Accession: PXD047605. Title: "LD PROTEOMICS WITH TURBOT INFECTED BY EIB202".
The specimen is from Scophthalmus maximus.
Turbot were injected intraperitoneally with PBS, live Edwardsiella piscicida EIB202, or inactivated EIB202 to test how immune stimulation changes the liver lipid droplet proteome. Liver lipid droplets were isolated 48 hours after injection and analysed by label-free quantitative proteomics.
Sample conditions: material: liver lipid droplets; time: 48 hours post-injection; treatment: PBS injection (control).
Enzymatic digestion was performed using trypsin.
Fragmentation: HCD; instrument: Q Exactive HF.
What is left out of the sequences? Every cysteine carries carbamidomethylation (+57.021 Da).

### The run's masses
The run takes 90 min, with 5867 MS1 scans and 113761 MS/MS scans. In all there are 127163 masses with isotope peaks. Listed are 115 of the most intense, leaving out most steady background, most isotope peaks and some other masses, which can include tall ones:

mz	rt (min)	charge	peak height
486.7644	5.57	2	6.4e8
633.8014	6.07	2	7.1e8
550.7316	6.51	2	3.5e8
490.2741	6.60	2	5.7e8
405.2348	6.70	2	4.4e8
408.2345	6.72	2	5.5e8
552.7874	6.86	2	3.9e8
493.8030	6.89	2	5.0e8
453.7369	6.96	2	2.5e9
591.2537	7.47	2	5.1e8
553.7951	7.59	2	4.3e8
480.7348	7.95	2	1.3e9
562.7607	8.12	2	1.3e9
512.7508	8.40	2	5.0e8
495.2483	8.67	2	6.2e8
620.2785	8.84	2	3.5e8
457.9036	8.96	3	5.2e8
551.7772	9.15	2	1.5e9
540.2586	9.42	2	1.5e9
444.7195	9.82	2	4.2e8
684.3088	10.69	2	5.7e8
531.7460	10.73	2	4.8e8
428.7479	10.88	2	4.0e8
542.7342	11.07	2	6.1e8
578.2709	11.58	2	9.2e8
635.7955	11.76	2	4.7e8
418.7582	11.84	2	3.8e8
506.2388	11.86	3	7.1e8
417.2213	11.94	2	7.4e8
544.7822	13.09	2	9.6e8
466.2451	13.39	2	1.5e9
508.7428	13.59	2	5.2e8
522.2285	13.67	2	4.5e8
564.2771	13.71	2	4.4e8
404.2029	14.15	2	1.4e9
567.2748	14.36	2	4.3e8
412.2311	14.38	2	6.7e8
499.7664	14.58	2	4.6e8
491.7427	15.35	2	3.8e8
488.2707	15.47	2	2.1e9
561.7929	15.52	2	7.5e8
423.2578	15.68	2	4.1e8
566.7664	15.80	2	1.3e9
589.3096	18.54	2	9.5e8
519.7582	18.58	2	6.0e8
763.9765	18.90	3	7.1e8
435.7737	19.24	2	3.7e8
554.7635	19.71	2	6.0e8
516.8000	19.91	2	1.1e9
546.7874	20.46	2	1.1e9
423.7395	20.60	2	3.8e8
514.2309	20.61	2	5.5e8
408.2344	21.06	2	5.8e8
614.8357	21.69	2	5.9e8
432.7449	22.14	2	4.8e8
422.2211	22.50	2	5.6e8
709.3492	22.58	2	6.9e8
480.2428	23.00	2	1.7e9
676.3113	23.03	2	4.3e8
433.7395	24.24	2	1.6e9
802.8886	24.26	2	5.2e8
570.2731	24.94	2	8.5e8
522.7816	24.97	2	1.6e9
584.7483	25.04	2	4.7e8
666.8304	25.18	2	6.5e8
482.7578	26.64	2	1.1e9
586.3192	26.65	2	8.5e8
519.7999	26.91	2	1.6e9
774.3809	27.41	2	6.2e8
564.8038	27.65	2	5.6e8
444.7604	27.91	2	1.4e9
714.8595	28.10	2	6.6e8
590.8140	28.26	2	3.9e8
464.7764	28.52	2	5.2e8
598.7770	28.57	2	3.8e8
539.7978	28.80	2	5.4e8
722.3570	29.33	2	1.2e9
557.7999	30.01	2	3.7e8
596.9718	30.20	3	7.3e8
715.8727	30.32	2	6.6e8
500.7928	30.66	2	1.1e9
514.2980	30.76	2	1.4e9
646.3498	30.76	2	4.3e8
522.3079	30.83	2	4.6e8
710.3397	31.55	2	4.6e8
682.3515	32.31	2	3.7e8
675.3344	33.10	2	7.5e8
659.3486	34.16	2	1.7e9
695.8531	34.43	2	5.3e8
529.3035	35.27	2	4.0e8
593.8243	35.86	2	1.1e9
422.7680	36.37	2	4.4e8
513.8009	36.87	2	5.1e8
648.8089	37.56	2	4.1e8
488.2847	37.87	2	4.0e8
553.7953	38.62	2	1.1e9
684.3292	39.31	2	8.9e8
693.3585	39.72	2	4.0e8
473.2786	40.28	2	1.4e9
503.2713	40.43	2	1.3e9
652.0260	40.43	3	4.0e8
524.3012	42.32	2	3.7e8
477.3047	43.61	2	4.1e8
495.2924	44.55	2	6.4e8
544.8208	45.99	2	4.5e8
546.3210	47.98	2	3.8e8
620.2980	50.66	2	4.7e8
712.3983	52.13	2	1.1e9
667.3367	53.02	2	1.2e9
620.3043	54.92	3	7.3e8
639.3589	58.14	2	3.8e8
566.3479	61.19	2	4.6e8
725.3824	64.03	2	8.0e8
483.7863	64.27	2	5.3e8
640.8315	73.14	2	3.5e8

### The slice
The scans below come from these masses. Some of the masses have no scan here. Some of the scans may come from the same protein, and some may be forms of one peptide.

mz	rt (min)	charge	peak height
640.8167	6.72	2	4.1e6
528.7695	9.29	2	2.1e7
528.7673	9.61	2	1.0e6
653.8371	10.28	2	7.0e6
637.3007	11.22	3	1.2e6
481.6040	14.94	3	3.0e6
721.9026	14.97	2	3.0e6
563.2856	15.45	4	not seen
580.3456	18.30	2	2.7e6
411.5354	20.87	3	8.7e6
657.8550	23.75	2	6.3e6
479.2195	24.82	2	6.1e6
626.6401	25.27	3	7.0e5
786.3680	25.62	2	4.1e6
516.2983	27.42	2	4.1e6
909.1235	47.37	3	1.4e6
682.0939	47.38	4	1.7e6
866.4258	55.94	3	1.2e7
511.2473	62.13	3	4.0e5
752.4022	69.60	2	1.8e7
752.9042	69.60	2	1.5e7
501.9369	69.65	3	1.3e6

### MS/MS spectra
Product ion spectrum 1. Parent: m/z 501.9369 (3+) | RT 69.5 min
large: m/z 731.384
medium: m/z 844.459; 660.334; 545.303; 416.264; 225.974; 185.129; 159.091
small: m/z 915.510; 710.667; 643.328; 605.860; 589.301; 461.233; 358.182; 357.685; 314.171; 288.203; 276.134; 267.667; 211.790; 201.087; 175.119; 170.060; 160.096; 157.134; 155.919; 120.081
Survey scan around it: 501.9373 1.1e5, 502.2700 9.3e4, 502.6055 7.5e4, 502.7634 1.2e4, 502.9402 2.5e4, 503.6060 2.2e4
Assignment: LAEFQALWEQIR
Confidence in the match: firm
Peak labels:
m/z 120.081: imm(F)
m/z 157.134: a2
m/z 159.091: imm(W)
m/z 160.096: imm(W) 13C
m/z 175.119: y1
m/z 185.129: b2
m/z 201.087: internal-AE
m/z 276.134: internal-FQ
m/z 288.203: y2
m/z 314.171: b3
m/z 357.685: y5-NH3^2
m/z 416.264: y3
m/z 461.233: b4
m/z 545.303: y4
m/z 589.301: b5
m/z 660.334: b6
m/z 731.384: y5
m/z 844.459: y6
m/z 915.510: y7

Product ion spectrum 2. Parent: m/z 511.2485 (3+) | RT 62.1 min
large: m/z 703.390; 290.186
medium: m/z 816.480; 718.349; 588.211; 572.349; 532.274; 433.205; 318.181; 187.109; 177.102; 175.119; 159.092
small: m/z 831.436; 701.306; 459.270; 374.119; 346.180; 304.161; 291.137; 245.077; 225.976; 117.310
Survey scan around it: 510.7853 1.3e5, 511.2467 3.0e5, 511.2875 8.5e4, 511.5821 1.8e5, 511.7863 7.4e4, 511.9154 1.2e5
Assignment: DVEDEILWVEER
Confidence in the match: firm
Peak labels:
m/z 159.092: imm(W)
m/z 175.119: y1
m/z 187.109: a2
m/z 304.161: y2
m/z 374.119: internal-EDE
m/z 433.205: y3
m/z 532.274: y4
m/z 588.211: b5
m/z 701.306: b6
m/z 718.349: y5
m/z 831.436: y6

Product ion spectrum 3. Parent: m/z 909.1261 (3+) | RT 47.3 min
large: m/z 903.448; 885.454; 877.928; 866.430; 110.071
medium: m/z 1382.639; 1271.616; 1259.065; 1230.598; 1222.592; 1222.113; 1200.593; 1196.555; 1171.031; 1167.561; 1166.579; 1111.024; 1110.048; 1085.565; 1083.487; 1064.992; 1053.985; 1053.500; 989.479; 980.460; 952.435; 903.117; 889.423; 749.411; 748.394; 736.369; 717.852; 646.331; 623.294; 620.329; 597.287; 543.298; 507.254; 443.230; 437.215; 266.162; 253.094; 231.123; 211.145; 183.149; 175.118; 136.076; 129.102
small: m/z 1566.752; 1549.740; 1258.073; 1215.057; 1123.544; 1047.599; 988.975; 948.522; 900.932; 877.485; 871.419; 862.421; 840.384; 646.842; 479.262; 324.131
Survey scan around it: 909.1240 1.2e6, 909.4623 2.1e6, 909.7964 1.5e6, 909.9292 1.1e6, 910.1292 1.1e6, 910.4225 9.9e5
Assignment: KHQILEQAVEDYADTVHQLSGTSR
Confidence in the match: firm
Peak labels:
m/z 110.071: imm(H)
m/z 136.076: imm(Y)
m/z 175.118: y1
m/z 266.162: b2
m/z 443.230: y8^2
m/z 507.254: y5
m/z 543.298: y10^2
m/z 620.329: y6
m/z 646.331: b11^2
m/z 717.852: y13^2
m/z 748.394: y7
m/z 862.421: b15-H2O^2
m/z 871.419: b15^2
m/z 877.485: b7
m/z 885.454: y8
m/z 889.423: y16^2
m/z 903.117: parent-H2O^3
m/z 903.448: parent-NH3^3
m/z 948.522: b8
m/z 980.460: y18-NH3^2
m/z 988.975: y18^2
m/z 989.479: b17^2
m/z 1047.599: b9
m/z 1053.500: b18^2
m/z 1085.565: y10
m/z 1110.048: b19^2
m/z 1166.579: y21^2
m/z 1200.593: y11
m/z 1222.113: y22-NH3^2
m/z 1230.598: y22^2
m/z 1271.616: y12
m/z 1549.740: y14
Probable second peptide in the scan: HDALWIDM[Oxidation]NEVANFK/2 at m/z 909.93, with b2 253.094, b3 324.131, b4 437.215, y4 479.262, b5 623.294, y10 1196.555, y11 1382.639, y13 1566.752

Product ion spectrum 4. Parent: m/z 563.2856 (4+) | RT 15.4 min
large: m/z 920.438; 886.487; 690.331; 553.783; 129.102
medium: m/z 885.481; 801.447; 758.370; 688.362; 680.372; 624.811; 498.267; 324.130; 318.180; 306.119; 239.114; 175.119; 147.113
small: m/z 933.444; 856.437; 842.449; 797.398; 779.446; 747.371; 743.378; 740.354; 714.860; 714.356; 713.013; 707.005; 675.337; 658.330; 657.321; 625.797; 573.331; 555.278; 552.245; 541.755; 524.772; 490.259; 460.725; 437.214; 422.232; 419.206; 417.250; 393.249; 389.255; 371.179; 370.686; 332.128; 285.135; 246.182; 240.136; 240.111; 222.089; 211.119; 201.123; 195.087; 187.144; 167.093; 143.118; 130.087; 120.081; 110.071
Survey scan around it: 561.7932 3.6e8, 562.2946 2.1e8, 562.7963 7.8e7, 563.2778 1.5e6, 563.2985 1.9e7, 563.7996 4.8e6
Assignment: IDKDGQTLMAEKPETEAM[Oxidation]VK
Confidence in the match: good
Peak labels:
m/z 129.102: y1-H2O
m/z 130.087: y1-NH3
m/z 147.113: y1
m/z 201.123: a2
m/z 246.182: y2
m/z 332.128: internal-MAE
m/z 370.686: b7-H2O^2
m/z 460.725: y8^2
m/z 524.772: y9^2
m/z 624.811: y11^2
m/z 657.321: b6
m/z 658.330: y12-CH4SO^2
m/z 690.331: y12^2
m/z 713.013: y19^3
m/z 740.354: b7-H2O
m/z 758.370: b7
m/z 797.398: y14^2
m/z 856.437: y8-CH4SO
m/z 920.438: y8

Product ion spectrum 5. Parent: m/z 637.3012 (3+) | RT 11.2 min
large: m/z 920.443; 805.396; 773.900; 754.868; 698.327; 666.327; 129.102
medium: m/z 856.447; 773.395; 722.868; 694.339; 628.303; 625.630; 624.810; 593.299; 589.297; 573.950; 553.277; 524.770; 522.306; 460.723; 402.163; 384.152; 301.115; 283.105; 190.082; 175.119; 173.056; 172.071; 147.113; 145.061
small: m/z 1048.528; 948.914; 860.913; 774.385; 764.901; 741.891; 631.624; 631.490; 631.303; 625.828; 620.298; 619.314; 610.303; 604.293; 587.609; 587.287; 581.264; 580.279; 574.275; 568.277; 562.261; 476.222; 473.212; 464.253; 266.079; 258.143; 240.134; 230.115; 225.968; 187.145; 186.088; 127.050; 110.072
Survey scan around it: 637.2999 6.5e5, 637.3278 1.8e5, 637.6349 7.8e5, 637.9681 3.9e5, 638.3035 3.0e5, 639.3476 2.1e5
Against scan 4, the neutral mass is about 340.23 Da lighter. Recurring here: that scan's y1, y8, y8^2, y9^2 and y11^2.
Assignment: DGQTLM[Oxidation]AEKPETEAM[Oxidation]VK
Confidence in the match: firm
Peak labels:
m/z 129.102: y1-H2O
m/z 145.061: a2
m/z 147.113: y1
m/z 173.056: b2
m/z 186.088: internal-GQ
m/z 230.115: internal-QT
m/z 240.134: internal-EK-H2O
m/z 258.143: internal-EK
m/z 283.105: b3-H2O
m/z 301.115: b3
m/z 384.152: b4-H2O
m/z 402.163: b4
m/z 460.723: y8^2
m/z 464.253: y4
m/z 524.770: y9^2
m/z 580.279: y10-H2O^2
m/z 589.297: y10^2
m/z 593.299: y5
m/z 624.810: y11^2
m/z 631.303: parent-H2O^3
m/z 631.624: parent-NH3^3
m/z 666.327: y12-CH4SO^2
m/z 694.339: y6
m/z 698.327: y12^2
m/z 722.868: y13-CH4SO^2
m/z 754.868: y13^2
m/z 773.395: y14-CH4SO^2
m/z 773.900: y14-CH4SO^2 13C
m/z 805.396: y14^2
m/z 856.447: y8-CH4SO
m/z 860.913: y15-NH3^2
m/z 920.443: y8
m/z 1048.528: y9

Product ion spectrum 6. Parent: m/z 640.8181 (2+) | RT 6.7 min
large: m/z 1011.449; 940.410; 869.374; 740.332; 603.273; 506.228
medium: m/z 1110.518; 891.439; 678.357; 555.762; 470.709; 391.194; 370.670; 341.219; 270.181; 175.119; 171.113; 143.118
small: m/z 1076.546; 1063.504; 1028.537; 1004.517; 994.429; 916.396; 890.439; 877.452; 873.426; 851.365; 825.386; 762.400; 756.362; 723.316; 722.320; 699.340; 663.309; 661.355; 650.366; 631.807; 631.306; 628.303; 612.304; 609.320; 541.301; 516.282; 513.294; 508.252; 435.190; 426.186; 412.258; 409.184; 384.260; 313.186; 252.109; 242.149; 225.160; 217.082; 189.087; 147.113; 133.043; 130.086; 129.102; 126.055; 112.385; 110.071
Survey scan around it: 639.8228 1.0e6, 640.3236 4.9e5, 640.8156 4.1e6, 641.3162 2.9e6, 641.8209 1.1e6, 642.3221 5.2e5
Assignment: GLVAAEHPDSER
Confidence in the match: firm
Peak labels:
m/z 110.071: imm(H)
m/z 143.118: a2
m/z 171.113: b2
m/z 175.119: y1
m/z 189.087: internal-SE-CO
m/z 217.082: internal-SE
m/z 242.149: internal-VAA
m/z 270.181: b3
m/z 341.219: b4
m/z 370.670: y6^2
m/z 384.260: a5
m/z 391.194: y3
m/z 409.184: internal-AAEH
m/z 412.258: b5
m/z 426.186: y7-H2O^2
m/z 435.190: y7^2
m/z 470.709: y8^2
m/z 541.301: b6
m/z 555.762: y10^2
m/z 603.273: y5
m/z 612.304: y11^2
m/z 631.807: parent-H2O^2
m/z 650.366: a7
m/z 678.357: b7
m/z 722.320: y6-H2O
m/z 740.332: y6
m/z 851.365: y7-H2O
m/z 869.374: y7
m/z 890.439: b9
m/z 940.410: y8
m/z 994.429: y9-NH3
m/z 1011.449: y9
m/z 1110.518: y10
Probable second peptide in the scan: RVEQDAGCLETAEEGKK/3 at m/z 640.64, with y1 147.113, b5 628.303, y6 661.355, b6 699.340, b7 756.362, y7 762.400, y8 891.439, b8 916.396

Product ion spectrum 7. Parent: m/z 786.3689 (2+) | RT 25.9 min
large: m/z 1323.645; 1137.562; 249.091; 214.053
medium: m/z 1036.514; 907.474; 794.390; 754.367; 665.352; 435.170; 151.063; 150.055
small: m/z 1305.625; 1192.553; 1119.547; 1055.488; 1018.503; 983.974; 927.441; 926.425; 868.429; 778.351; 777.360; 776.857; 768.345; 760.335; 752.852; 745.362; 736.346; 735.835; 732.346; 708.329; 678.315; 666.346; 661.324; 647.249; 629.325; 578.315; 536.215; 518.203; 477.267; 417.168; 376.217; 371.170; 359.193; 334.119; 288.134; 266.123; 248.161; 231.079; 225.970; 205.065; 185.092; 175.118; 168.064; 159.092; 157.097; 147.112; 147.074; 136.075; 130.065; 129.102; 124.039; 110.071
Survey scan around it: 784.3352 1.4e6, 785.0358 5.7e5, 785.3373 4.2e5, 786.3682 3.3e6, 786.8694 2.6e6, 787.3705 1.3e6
Assignment: TM[Oxidation]WTELESTTQTK
Confidence in the match: firm
Peak labels:
m/z 129.102: y1-H2O
m/z 147.112: y1
m/z 159.092: imm(W)
m/z 185.092: b2-CH4SO
m/z 231.079: b2-H2O
m/z 248.161: y2
m/z 249.091: b2
m/z 288.134: internal-WT
m/z 359.193: y3-NH3
m/z 371.170: b3-CH4SO
m/z 376.217: y3
m/z 435.170: b3
m/z 477.267: y4
m/z 518.203: b4-H2O
m/z 536.215: b4
m/z 578.315: y5
m/z 647.249: b5-H2O
m/z 665.352: y6
m/z 754.367: parent-CH4SO^2
m/z 760.335: b6-H2O
m/z 777.360: parent-H2O^2
m/z 778.351: b6
m/z 794.390: y7
m/z 907.474: y8
m/z 1018.503: y9-H2O
m/z 1036.514: y9
m/z 1119.547: y10-H2O
m/z 1137.562: y10
m/z 1305.625: y11-H2O
m/z 1323.645: y11

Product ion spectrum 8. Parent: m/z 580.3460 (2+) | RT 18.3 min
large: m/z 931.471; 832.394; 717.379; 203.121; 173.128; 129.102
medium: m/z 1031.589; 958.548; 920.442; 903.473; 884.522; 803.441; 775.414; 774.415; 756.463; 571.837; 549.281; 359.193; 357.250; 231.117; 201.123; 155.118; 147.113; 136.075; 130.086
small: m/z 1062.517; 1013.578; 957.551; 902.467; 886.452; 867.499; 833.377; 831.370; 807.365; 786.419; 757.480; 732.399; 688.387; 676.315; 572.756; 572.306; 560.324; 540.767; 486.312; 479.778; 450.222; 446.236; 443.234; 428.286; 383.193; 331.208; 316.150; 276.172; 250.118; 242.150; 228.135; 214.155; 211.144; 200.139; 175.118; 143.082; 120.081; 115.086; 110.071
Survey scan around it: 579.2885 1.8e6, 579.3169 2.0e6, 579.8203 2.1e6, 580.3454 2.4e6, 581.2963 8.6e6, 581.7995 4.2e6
Assignment: KFQSLQAPLK
Confidence in the match: firm
Peak labels:
m/z 120.081: imm(F)
m/z 129.102: y1-H2O
m/z 130.086: y1-NH3
m/z 147.113: y1
m/z 276.172: b2
m/z 357.250: y3
m/z 428.286: y4
m/z 571.837: parent-NH3^2
m/z 732.399: b6
m/z 756.463: y7
m/z 786.419: b7-NH3
m/z 803.441: b7
m/z 867.499: y8-NH3
m/z 884.522: y8
m/z 1013.578: b9
m/z 1031.589: y9
Probable second peptide in the scan: AAIQSQLDGVR/2 at m/z 579.32, with b2 143.082, y1 175.118, y3 331.208, y4 446.236, y7 774.415, y8 902.467

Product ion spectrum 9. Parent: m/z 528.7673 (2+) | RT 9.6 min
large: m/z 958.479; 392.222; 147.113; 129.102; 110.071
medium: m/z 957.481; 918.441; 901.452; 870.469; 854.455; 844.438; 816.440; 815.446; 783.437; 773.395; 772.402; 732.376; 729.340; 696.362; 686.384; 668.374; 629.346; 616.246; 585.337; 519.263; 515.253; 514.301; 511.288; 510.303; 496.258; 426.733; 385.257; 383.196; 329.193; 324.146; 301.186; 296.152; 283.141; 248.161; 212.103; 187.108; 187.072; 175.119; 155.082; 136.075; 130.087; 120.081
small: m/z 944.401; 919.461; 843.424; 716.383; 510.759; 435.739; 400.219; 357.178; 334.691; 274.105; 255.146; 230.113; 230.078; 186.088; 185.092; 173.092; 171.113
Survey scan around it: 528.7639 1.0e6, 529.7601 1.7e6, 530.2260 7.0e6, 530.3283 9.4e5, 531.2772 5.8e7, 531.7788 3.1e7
Assignment: ADSPTAEPIR
Confidence in the match: firm
Peak labels:
m/z 175.119: y1
m/z 187.072: b2
m/z 274.105: b3
m/z 334.691: y6-H2O^2
m/z 357.178: internal-SPTA
m/z 385.257: y3
m/z 392.222: y7^2
m/z 426.733: y8-H2O^2
m/z 435.739: y8^2
m/z 514.301: y4
m/z 585.337: y5
m/z 668.374: y6-H2O
m/z 686.384: y6
m/z 783.437: y7
m/z 870.469: y8

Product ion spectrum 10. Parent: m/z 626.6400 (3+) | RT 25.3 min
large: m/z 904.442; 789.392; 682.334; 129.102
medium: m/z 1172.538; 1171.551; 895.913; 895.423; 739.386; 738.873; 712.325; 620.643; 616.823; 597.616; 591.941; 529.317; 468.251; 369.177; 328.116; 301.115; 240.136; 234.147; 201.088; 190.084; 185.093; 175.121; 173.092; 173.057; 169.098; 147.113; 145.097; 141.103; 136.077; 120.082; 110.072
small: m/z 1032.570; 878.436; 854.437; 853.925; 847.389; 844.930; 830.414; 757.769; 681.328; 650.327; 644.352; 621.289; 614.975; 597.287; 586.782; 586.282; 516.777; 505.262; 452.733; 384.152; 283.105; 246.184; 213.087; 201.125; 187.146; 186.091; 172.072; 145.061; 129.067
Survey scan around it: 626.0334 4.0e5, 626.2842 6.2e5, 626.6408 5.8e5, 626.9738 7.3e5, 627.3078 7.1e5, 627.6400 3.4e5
Compared with scan 5, the neutral mass is about 31.98 Da lighter. Recurring here: scan 5's b2, b3 and y1. Shifted by that mass, divided by the ion's charge: scan 5's y12^2 to 682.334, y13^2 to 738.873, y14^2 to 789.392.
Assignment: DGQTLMAEKPETEAMVK
Confidence in the match: firm
Peak labels:
m/z 129.102: y1-H2O
m/z 145.061: a2
m/z 147.113: y1
m/z 173.057: b2
m/z 246.184: y2
m/z 283.105: b3-H2O
m/z 301.115: b3
m/z 384.152: b4-H2O
m/z 452.733: y8^2
m/z 516.777: y9^2
m/z 616.823: y11^2
m/z 620.643: parent-H2O^3
m/z 682.334: y12^2
m/z 738.873: y13^2
m/z 789.392: y14^2
m/z 844.930: y15-NH3^2
m/z 904.442: y8

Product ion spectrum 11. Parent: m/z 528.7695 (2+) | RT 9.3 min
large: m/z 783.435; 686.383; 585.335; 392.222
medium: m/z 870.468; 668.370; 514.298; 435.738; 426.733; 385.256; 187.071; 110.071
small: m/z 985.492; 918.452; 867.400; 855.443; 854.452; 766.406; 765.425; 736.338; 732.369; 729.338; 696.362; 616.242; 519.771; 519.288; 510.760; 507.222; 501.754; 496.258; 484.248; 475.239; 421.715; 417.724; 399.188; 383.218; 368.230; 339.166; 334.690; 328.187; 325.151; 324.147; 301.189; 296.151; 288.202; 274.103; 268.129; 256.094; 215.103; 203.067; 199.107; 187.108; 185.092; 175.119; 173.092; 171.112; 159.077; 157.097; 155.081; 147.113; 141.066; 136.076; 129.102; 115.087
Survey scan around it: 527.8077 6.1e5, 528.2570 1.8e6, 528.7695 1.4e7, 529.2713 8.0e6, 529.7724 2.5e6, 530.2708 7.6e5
The same precursor as scan 9 and at about the same time. Shared peaks include that scan's y3, y4, y5, y6, y7, y7^2, y8 and y8^2.
Assignment: ADSPTAEPIR
Confidence in the match: firm
Peak labels:
m/z 155.081: internal-TA-H2O
m/z 157.097: internal-SP-CO
m/z 159.077: a2
m/z 171.112: internal-PT-CO
m/z 173.092: internal-TA
m/z 175.119: y1
m/z 185.092: internal-SP
m/z 187.071: b2
m/z 199.107: internal-PT
m/z 203.067: internal-DS
m/z 256.094: b3-H2O
m/z 274.103: b3
m/z 288.202: y2
m/z 334.690: y6-H2O^2
m/z 368.230: y3-NH3
m/z 383.218: y7-H2O^2
m/z 385.256: y3
m/z 392.222: y7^2
m/z 399.188: internal-PTAE
m/z 426.733: y8-H2O^2
m/z 435.738: y8^2
m/z 484.248: y9-H2O^2
m/z 514.298: y4
m/z 585.335: y5
m/z 668.370: y6-H2O
m/z 686.383: y6
m/z 765.425: y7-H2O
m/z 766.406: y7-NH3
m/z 783.435: y7
m/z 870.468: y8
m/z 985.492: y9

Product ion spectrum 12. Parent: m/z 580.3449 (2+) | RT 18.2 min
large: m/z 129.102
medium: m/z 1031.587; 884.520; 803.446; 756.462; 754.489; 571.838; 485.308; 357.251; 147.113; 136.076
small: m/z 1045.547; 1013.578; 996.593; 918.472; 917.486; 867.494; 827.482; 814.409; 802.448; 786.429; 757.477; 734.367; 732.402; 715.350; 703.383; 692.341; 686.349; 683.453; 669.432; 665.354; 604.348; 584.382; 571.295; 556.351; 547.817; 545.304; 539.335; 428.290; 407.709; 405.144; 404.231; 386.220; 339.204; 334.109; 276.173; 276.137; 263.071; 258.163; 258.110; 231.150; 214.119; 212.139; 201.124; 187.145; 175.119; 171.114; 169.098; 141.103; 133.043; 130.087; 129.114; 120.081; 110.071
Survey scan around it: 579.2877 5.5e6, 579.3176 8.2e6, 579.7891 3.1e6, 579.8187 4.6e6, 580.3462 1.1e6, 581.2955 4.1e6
The same precursor as scan 8 and at about the same time. The peaks in common include that scan's b7, b9, y1, y3, y4, y7, y8 and y9.
Assignment: KFQSLQAPLK
Confidence in the match: firm
Peak labels:
m/z 120.081: imm(F)
m/z 129.102: y1-H2O
m/z 130.087: y1-NH3
m/z 141.103: internal-AP-CO
m/z 147.113: y1
m/z 169.098: internal-AP
m/z 201.124: internal-SL
m/z 258.163: b2-H2O
m/z 276.137: internal-FQ
m/z 276.173: b2
m/z 357.251: y3
m/z 386.220: b3-H2O
m/z 404.231: b3
m/z 428.290: y4
m/z 556.351: y5
m/z 571.838: parent-NH3^2
m/z 604.348: b5
m/z 669.432: y6
m/z 732.402: b6
m/z 756.462: y7
m/z 786.429: b7-NH3
m/z 803.446: b7
m/z 867.494: y8-NH3
m/z 884.520: y8
m/z 1013.578: b9
m/z 1031.587: y9

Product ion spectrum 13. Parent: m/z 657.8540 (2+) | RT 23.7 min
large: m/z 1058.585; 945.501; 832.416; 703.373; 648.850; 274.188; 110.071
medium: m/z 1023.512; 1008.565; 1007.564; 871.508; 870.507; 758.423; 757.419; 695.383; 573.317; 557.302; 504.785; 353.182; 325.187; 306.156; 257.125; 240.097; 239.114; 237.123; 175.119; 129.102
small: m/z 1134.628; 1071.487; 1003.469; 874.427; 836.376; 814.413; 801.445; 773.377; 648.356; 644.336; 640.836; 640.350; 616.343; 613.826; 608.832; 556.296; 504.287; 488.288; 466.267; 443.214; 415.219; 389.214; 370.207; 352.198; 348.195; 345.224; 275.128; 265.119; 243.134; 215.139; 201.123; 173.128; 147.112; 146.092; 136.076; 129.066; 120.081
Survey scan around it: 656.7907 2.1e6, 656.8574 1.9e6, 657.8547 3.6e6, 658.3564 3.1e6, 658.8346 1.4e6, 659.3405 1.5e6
Assignment: QQILESQVDVR
Confidence in the match: firm
Peak labels:
m/z 175.119: y1
m/z 215.139: internal-LE-CO
m/z 239.114: b2-H2O
m/z 240.097: b2-NH3
m/z 243.134: internal-LE
m/z 257.125: b2
m/z 274.188: y2
m/z 352.198: b3-H2O
m/z 353.182: b3-NH3
m/z 370.207: b3
m/z 389.214: y3
m/z 466.267: b4-NH3
m/z 488.288: y4
m/z 616.343: y5
m/z 648.850: parent-H2O^2
m/z 703.373: y6
m/z 814.413: y7-H2O
m/z 832.416: y7
m/z 945.501: y8
m/z 1023.512: b9-H2O
m/z 1058.585: y9

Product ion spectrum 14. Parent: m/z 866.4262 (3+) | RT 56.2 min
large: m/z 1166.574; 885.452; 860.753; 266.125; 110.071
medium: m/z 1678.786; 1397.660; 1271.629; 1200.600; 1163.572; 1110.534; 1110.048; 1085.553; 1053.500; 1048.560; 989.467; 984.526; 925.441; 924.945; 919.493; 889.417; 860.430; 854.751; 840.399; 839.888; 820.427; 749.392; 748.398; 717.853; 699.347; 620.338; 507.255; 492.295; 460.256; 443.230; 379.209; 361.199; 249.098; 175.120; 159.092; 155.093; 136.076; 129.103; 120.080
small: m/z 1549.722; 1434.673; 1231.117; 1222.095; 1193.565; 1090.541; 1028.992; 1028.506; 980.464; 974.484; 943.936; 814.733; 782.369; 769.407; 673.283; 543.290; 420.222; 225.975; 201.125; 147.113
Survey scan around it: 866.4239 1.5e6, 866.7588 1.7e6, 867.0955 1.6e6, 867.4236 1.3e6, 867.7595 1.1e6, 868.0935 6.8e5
Against scan 3, this peptide measures about 128.10 Da lighter. Recurring here: scan 3's y10, y10^2, y11, y12, y13^2, y14, y16^2 and y21^2. Moved by the same mass, divided by the ion's charge: that scan's b7 to 749.392 (b6 here), b8 to 820.427 (b7 here), b9 to 919.493 (b8 here), b17^2 to 925.441 (b16^2 here), b18^2 to 989.467 (b17^2 here).
Assignment: HQILEQAVEDYADTVHQLSGTSR
Confidence in the match: firm
Peak labels:
m/z 110.071: imm(H)
m/z 136.076: imm(Y)
m/z 175.120: y1
m/z 201.125: internal-TV
m/z 249.098: b2-NH3
m/z 266.125: b2
m/z 361.199: b3-H2O
m/z 379.209: b3
m/z 420.222: y4
m/z 443.230: y8^2
m/z 460.256: b8^2
m/z 492.295: b4
m/z 507.255: y5
m/z 543.290: y10^2
m/z 620.338: y6
m/z 699.347: b12^2
m/z 717.853: y13^2
m/z 748.398: y7
m/z 749.392: b6
m/z 820.427: b7
m/z 839.888: y15^2
m/z 860.430: parent-H2O^3
m/z 860.753: parent-NH3^3
m/z 885.452: y8
m/z 889.417: y16^2
m/z 919.493: b8
m/z 924.945: y17^2
m/z 925.441: b16^2
m/z 980.464: b17-H2O^2
m/z 984.526: y9
m/z 989.467: b17^2
m/z 1048.560: b9
m/z 1053.500: y19^2
m/z 1085.553: y10
m/z 1110.048: y20^2
m/z 1163.572: b10
m/z 1166.574: y21^2
m/z 1200.600: y11
m/z 1222.095: y22-NH3^2
m/z 1271.629: y12
m/z 1397.660: b12
m/z 1434.673: y13
m/z 1549.722: y14
m/z 1678.786: y15

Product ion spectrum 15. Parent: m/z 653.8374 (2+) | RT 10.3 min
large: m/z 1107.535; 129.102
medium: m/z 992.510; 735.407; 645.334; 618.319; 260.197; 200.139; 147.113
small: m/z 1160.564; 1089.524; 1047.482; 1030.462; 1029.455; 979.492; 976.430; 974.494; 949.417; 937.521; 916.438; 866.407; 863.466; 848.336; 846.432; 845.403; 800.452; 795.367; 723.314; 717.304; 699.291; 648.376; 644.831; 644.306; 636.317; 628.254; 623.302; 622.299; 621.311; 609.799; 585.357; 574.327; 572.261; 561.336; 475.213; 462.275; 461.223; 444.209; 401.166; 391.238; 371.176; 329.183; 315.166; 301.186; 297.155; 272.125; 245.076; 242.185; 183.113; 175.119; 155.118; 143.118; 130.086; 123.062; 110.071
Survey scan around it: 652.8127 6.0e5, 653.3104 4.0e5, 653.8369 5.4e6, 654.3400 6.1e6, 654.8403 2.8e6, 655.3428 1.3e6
Assignment: AKDEQSSVAMLK
Confidence in the match: firm
Peak labels:
m/z 129.102: y1-H2O
m/z 130.086: y1-NH3
m/z 147.113: y1
m/z 183.113: b2-NH3
m/z 200.139: b2
m/z 242.185: y2-H2O
m/z 245.076: internal-DE
m/z 260.197: y2
m/z 297.155: b3-H2O
m/z 315.166: b3
m/z 391.238: y3
m/z 444.209: b4
m/z 462.275: y4
m/z 618.319: y11^2
m/z 644.831: parent-H2O^2
m/z 648.376: y6
m/z 735.407: y7
m/z 845.403: b8
m/z 846.432: y8-NH3
m/z 863.466: y8
m/z 916.438: b9
m/z 974.494: y9-H2O
m/z 992.510: y9
m/z 1047.482: b10
m/z 1089.524: y10-H2O
m/z 1107.535: y10
m/z 1160.564: b11
Probable second peptide in the scan: GTGIIAGM[Oxidation]TSAQGK/2 at m/z 654.34, with b4 329.183, y8 795.367, y9 866.407, y10 979.492

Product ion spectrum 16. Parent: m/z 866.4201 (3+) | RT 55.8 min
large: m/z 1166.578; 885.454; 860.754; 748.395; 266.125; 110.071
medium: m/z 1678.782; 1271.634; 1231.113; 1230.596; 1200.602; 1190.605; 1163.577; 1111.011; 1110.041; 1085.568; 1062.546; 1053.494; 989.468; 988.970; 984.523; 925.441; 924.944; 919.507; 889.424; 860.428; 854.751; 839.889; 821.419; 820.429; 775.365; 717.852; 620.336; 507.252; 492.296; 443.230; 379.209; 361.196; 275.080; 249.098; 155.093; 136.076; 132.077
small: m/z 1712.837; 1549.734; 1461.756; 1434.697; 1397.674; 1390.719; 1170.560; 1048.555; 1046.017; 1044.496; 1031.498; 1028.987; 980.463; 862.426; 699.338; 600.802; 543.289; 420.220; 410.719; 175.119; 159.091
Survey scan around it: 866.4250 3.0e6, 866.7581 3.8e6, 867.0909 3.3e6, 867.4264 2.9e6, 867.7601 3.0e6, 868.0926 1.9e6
The same precursor as scan 14 and at about the same time. The peaks in common include scan 14's y14, y15, y15^2, y16^2, y17^2, y19^2, y20^2 and y21^2.
Assignment: HQILEQAVEDYADTVHQLSGTSR
Confidence in the match: good
Peak labels:
m/z 110.071: imm(H)
m/z 136.076: imm(Y)
m/z 175.119: y1
m/z 249.098: b2-NH3
m/z 266.125: b2
m/z 361.196: b3-H2O
m/z 379.209: b3
m/z 410.719: b7^2
m/z 420.220: y4
m/z 443.230: y8^2
m/z 492.296: b4
m/z 507.252: y5
m/z 543.289: y10^2
m/z 600.802: y11^2
m/z 620.336: y6
m/z 699.338: b12^2
m/z 717.852: y13^2
m/z 748.395: y7
m/z 775.365: y14^2
m/z 820.429: b7
m/z 839.889: y15^2
m/z 860.428: parent-H2O^3
m/z 860.754: parent-NH3^3
m/z 885.454: y8
m/z 889.424: y16^2
m/z 919.507: b8
m/z 924.944: y17^2
m/z 925.441: b16^2
m/z 980.463: b17-H2O^2
m/z 984.523: y9
m/z 988.970: y18^2
m/z 989.468: b17^2
m/z 1044.496: y19-H2O^2
m/z 1046.017: b18^2
m/z 1048.555: b9
m/z 1053.494: y19^2
m/z 1085.568: y10
m/z 1110.041: y20^2
m/z 1163.577: b10
m/z 1166.578: y21^2
m/z 1200.602: y11
m/z 1230.596: y22^2
m/z 1271.634: y12
m/z 1397.674: b12
m/z 1434.697: y13
m/z 1549.734: y14
m/z 1678.782: y15

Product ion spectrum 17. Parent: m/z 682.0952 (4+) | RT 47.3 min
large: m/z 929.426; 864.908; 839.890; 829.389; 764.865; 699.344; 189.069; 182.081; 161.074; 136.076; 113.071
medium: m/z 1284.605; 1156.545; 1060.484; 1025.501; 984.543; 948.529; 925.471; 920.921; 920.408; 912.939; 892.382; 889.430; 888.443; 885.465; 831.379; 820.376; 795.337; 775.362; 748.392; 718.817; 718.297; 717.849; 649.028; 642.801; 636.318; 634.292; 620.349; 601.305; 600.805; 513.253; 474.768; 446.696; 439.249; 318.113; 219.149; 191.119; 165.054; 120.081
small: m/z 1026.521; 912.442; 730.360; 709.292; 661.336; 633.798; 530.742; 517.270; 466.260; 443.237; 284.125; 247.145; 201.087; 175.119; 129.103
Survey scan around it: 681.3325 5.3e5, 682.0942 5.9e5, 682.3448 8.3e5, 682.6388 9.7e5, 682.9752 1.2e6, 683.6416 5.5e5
The same neutral mass as scan 3, at another charge and at about the same time. Shared peaks include scan 3's b8, y1, y7, y8, y8^2, y13^2 and y16^2.
Assignment: KHQILEQAVEDYADTVHQLSGTSR
Confidence in the match: good
Peak labels:
m/z 136.076: imm(Y)
m/z 175.119: y1
m/z 439.249: b7^2
m/z 443.237: y8^2
m/z 466.260: b8-NH3^2
m/z 474.768: b8^2
m/z 600.805: y11^2
m/z 601.305: y11^2 13C
m/z 636.318: y12^2
m/z 717.849: y13^2
m/z 748.392: y7
m/z 775.362: y14^2
m/z 831.379: y15-NH3^2
m/z 839.890: y15^2
m/z 885.465: y8
m/z 889.430: y16^2
m/z 912.442: b16-NH3^2
m/z 912.939: b16-NH3^2 13C
m/z 948.529: b8
Probable second peptide in the scan: GMEAEMIQMHEELAAAER/3 at m/z 682.64, with b2 189.069, b3 318.113, y5 517.270, y8 888.443, y9 1025.501, y10 1156.545, y11 1284.605

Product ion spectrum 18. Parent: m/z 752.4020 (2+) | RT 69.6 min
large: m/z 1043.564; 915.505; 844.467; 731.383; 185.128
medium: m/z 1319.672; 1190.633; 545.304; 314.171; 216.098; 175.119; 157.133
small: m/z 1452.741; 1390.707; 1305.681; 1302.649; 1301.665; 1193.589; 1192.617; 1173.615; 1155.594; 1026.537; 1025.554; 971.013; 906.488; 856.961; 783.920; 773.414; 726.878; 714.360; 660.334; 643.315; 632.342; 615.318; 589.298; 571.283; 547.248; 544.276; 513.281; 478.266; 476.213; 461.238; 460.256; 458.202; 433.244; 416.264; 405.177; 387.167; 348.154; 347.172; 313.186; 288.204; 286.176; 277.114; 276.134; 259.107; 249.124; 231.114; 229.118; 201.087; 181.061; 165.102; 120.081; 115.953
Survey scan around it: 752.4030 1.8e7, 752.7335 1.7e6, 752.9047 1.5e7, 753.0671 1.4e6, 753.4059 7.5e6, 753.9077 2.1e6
Same neutral mass as scan 1, in a different charge state and at about the same time. Recurring here: scan 1's b6, y1, y2, y3, y4, y5, y6 and y7.
Assignment: LAEFQALWEQIR
Confidence in the match: firm
Peak labels:
m/z 120.081: imm(F)
m/z 157.133: a2
m/z 175.119: y1
m/z 185.128: b2
m/z 201.087: internal-AE
m/z 276.134: internal-FQ
m/z 286.176: a3
m/z 288.204: y2
m/z 313.186: internal-QAL
m/z 314.171: b3
m/z 347.172: internal-FQA
m/z 348.154: internal-AEF
m/z 387.167: internal-EFQ-H2O
m/z 405.177: internal-EFQ
m/z 416.264: y3
m/z 433.244: a4
m/z 460.256: internal-FQAL
m/z 461.238: b4
m/z 476.213: internal-AEFQ
m/z 513.281: y8-H2O^2
m/z 545.304: y4
m/z 571.283: b5-H2O
m/z 589.298: b5
m/z 632.342: a6
m/z 643.315: b6-NH3
m/z 660.334: b6
m/z 714.360: y5-NH3
m/z 731.383: y5
m/z 773.414: b7
m/z 844.467: y6
m/z 915.505: y7
m/z 1025.554: y8-H2O
m/z 1026.537: y8-NH3
m/z 1043.564: y8
m/z 1173.615: y9-NH3
m/z 1190.633: y9
m/z 1301.665: y10-H2O
m/z 1302.649: y10-NH3
m/z 1319.672: y10
m/z 1390.707: y11

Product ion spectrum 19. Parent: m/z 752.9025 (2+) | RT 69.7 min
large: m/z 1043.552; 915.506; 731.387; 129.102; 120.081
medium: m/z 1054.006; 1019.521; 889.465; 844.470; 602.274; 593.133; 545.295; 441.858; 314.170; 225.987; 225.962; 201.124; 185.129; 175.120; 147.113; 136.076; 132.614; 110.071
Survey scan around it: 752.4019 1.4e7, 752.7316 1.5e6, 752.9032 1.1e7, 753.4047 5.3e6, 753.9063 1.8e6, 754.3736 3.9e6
Assignment: LAEFQALWEQIR as its M+1 isotope
Confidence in the match: firm
Peak labels:
m/z 120.081: imm(F)
m/z 175.120: y1
m/z 185.129: b2
m/z 314.170: b3
m/z 545.295: y4
m/z 731.387: y5
m/z 844.470: y6
m/z 915.506: y7
m/z 1043.552: y8

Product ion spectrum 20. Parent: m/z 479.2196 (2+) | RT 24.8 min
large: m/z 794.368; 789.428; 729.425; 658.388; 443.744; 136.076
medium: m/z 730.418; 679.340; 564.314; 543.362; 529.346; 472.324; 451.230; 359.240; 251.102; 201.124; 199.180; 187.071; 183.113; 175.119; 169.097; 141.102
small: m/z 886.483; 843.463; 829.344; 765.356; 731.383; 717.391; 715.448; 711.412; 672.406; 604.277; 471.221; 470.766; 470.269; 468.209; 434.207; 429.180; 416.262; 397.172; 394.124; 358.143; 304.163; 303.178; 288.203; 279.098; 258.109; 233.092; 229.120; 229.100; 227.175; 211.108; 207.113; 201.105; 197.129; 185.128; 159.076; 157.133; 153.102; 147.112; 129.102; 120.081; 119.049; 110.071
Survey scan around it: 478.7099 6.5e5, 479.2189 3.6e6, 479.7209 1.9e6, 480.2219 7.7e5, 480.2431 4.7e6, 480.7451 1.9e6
Assignment: YDDIFER
Confidence in the match: firm
Peak labels:
m/z 120.081: imm(F)
m/z 136.076: imm(Y)
m/z 175.119: y1
m/z 251.102: a2
m/z 279.098: b2
m/z 304.163: y2
m/z 394.124: b3
m/z 434.207: y3-NH3
m/z 451.230: y3
m/z 564.314: y4
m/z 679.340: y5
m/z 794.368: y6
Probable second peptide in the scan: APMEILQR/2 at m/z 479.26, with b2 169.097, y2 303.178, y3 416.262, b4 429.180, y4 529.346, y5 658.388, y6 789.428, y7 886.483

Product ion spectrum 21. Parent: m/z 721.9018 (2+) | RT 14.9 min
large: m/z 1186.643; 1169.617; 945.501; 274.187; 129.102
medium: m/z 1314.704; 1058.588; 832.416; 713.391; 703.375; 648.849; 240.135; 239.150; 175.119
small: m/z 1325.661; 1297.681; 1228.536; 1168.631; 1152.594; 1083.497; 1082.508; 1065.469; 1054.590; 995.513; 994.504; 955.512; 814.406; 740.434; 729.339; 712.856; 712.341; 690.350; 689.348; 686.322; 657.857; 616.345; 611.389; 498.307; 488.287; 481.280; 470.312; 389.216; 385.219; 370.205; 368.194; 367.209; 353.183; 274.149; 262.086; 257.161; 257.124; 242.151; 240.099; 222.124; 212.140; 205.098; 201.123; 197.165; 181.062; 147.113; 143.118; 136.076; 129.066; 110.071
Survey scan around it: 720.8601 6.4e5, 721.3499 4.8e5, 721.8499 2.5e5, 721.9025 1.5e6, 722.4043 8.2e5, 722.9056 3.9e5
Against scan 13, this peptide measures about 128.10 Da heavier. Recurring here: scan 13's y2, y3, y4, y5, y6, y7, y8 and y9. Shifted by that mass: scan 13's b2 to 385.219 (b3 here), b3 to 498.307 (b4 here).
Assignment: KQQILESQVDVR
Confidence in the match: firm
Peak labels:
m/z 175.119: y1
m/z 239.150: b2-H2O
m/z 240.135: b2-NH3
m/z 242.151: internal-QI
m/z 257.124: internal-QQ
m/z 257.161: b2
m/z 274.187: y2
m/z 367.209: b3-H2O
m/z 368.194: b3-NH3
m/z 385.219: b3
m/z 389.216: y3
m/z 470.312: a4
m/z 481.280: b4-NH3
m/z 488.287: y4
m/z 498.307: b4
m/z 611.389: b5
m/z 616.345: y5
m/z 648.849: y11-H2O^2
m/z 657.857: y11^2
m/z 703.375: y6
m/z 713.391: parent-NH3^2
m/z 740.434: b6
m/z 814.406: y7-H2O
m/z 832.416: y7
m/z 945.501: y8
m/z 955.512: b8
m/z 1054.590: b9
m/z 1058.588: y9
m/z 1152.594: b10-NH3
m/z 1168.631: y10-H2O
m/z 1169.617: b10
m/z 1186.643: y10
m/z 1297.681: y11-NH3
m/z 1314.704: y11

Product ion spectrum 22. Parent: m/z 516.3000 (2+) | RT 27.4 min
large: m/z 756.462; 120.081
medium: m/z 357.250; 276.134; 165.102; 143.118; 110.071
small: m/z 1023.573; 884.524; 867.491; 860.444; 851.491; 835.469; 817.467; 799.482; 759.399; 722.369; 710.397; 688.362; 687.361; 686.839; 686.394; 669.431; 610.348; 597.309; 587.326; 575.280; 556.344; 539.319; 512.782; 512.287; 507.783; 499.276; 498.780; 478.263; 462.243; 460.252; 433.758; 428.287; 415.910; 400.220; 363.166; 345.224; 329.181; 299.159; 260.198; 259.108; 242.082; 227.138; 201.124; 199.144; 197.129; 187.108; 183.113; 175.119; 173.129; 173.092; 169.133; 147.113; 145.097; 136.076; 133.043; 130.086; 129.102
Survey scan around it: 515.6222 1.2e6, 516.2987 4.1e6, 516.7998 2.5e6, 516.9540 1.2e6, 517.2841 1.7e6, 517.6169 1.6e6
Compared with scan 12, this peptide measures about 128.09 Da lighter. Shared peaks include that scan's y1, y3, y4, y5, y6, y7 and y8. Shifted by that mass: scan 12's b3 to 276.134 (b2 here).
Assignment: FQSLQAPLK
Confidence in the match: firm
Peak labels:
m/z 120.081: imm(F)
m/z 129.102: y1-H2O
m/z 130.086: y1-NH3
m/z 147.113: y1
m/z 173.129: internal-SL-CO
m/z 183.113: internal-SL-H2O
m/z 201.124: internal-SL
m/z 259.108: b2-NH3
m/z 260.198: y2
m/z 276.134: b2
m/z 329.181: internal-QSL
m/z 357.250: y3
m/z 363.166: b3
m/z 400.220: internal-SLQA
m/z 428.287: y4
m/z 433.758: y8-H2O^2
m/z 507.783: parent-NH3^2
m/z 539.319: y5-NH3
m/z 556.344: y5
m/z 669.431: y6
m/z 756.462: y7
m/z 867.491: y8-NH3
m/z 884.524: y8

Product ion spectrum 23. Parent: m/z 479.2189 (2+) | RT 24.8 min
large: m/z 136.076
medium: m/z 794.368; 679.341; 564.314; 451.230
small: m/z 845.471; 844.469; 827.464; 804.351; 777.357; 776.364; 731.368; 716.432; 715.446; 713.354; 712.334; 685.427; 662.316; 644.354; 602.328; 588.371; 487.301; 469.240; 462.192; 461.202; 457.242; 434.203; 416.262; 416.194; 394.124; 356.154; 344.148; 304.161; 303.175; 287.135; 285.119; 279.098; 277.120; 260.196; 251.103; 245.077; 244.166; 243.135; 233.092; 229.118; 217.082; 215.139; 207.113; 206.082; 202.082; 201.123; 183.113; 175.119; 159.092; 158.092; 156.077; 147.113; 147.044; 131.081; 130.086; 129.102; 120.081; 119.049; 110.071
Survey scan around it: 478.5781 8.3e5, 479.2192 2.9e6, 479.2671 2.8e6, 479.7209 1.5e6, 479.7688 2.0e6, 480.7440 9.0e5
The same precursor as scan 20 and at about the same time. Shared peaks include that scan's b2, b3, y1, y2, y3, y4, y5 and y6.
Assignment: YDDIFER
Confidence in the match: firm
Peak labels:
m/z 120.081: imm(F)
m/z 136.076: imm(Y)
m/z 158.092: y1-NH3
m/z 175.119: y1
m/z 201.123: internal-DI-CO
m/z 229.118: internal-DI
m/z 251.103: a2
m/z 277.120: internal-FE
m/z 279.098: b2
m/z 287.135: y2-NH3
m/z 304.161: y2
m/z 394.124: b3
m/z 434.203: y3-NH3
m/z 451.230: y3
m/z 564.314: y4
m/z 662.316: y5-NH3
m/z 679.341: y5
m/z 776.364: y6-H2O
m/z 794.368: y6

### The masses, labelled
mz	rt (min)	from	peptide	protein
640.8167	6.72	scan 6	GLVAAEHPDSER	SPTBN1
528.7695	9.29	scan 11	ADSPTAEPIR	SPTBN1
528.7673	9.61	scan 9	ADSPTAEPIR	SPTBN1
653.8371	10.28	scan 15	AKDEQSSVAMLK	SPTBN1
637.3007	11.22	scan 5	DGQTLM[Oxidation]AEKPETEAM[Oxidation]VK	SPTBN1
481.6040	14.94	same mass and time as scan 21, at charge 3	KQQILESQVDVR	SPTBN1
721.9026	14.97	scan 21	KQQILESQVDVR	SPTBN1
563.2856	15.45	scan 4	IDKDGQTLMAEKPETEAM[Oxidation]VK	SPTBN1
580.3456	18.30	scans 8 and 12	KFQSLQAPLK	SPTBN1
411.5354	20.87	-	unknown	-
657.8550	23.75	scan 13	QQILESQVDVR	SPTBN1
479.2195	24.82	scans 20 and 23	YDDIFER	SPTBN1
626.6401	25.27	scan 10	DGQTLMAEKPETEAMVK	SPTBN1
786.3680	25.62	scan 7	TM[Oxidation]WTELESTTQTK	SPTBN1
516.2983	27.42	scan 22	FQSLQAPLK	SPTBN1
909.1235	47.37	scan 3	KHQILEQAVEDYADTVHQLSGTSR	SPTBN1
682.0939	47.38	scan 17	KHQILEQAVEDYADTVHQLSGTSR	SPTBN1
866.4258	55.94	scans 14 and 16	HQILEQAVEDYADTVHQLSGTSR	SPTBN1
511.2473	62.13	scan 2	DVEDEILWVEER	SPTBN1
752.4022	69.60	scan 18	LAEFQALWEQIR	SPTBN1
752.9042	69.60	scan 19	LAEFQALWEQIR as its M+1 isotope	SPTBN1
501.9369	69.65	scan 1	LAEFQALWEQIR	SPTBN1

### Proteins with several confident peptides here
- Scans 1, 2, 3, 4, 5, 6, 7, 8, 9, 10, 11, 12, 13, 14, 15, 16, 17, 18, 19, 20, 21, 22 and 23: 15 peptides of Spectrin beta chain (SPTBN1, A0A8D3CHJ4). These scans cover residues 1367-1386, 1394-1406, 1455-1466, 1500-1509, 1527-1538, 1575-1581, 1588-1597, 1600-1611 and 1654-1701 of its 2381 residues.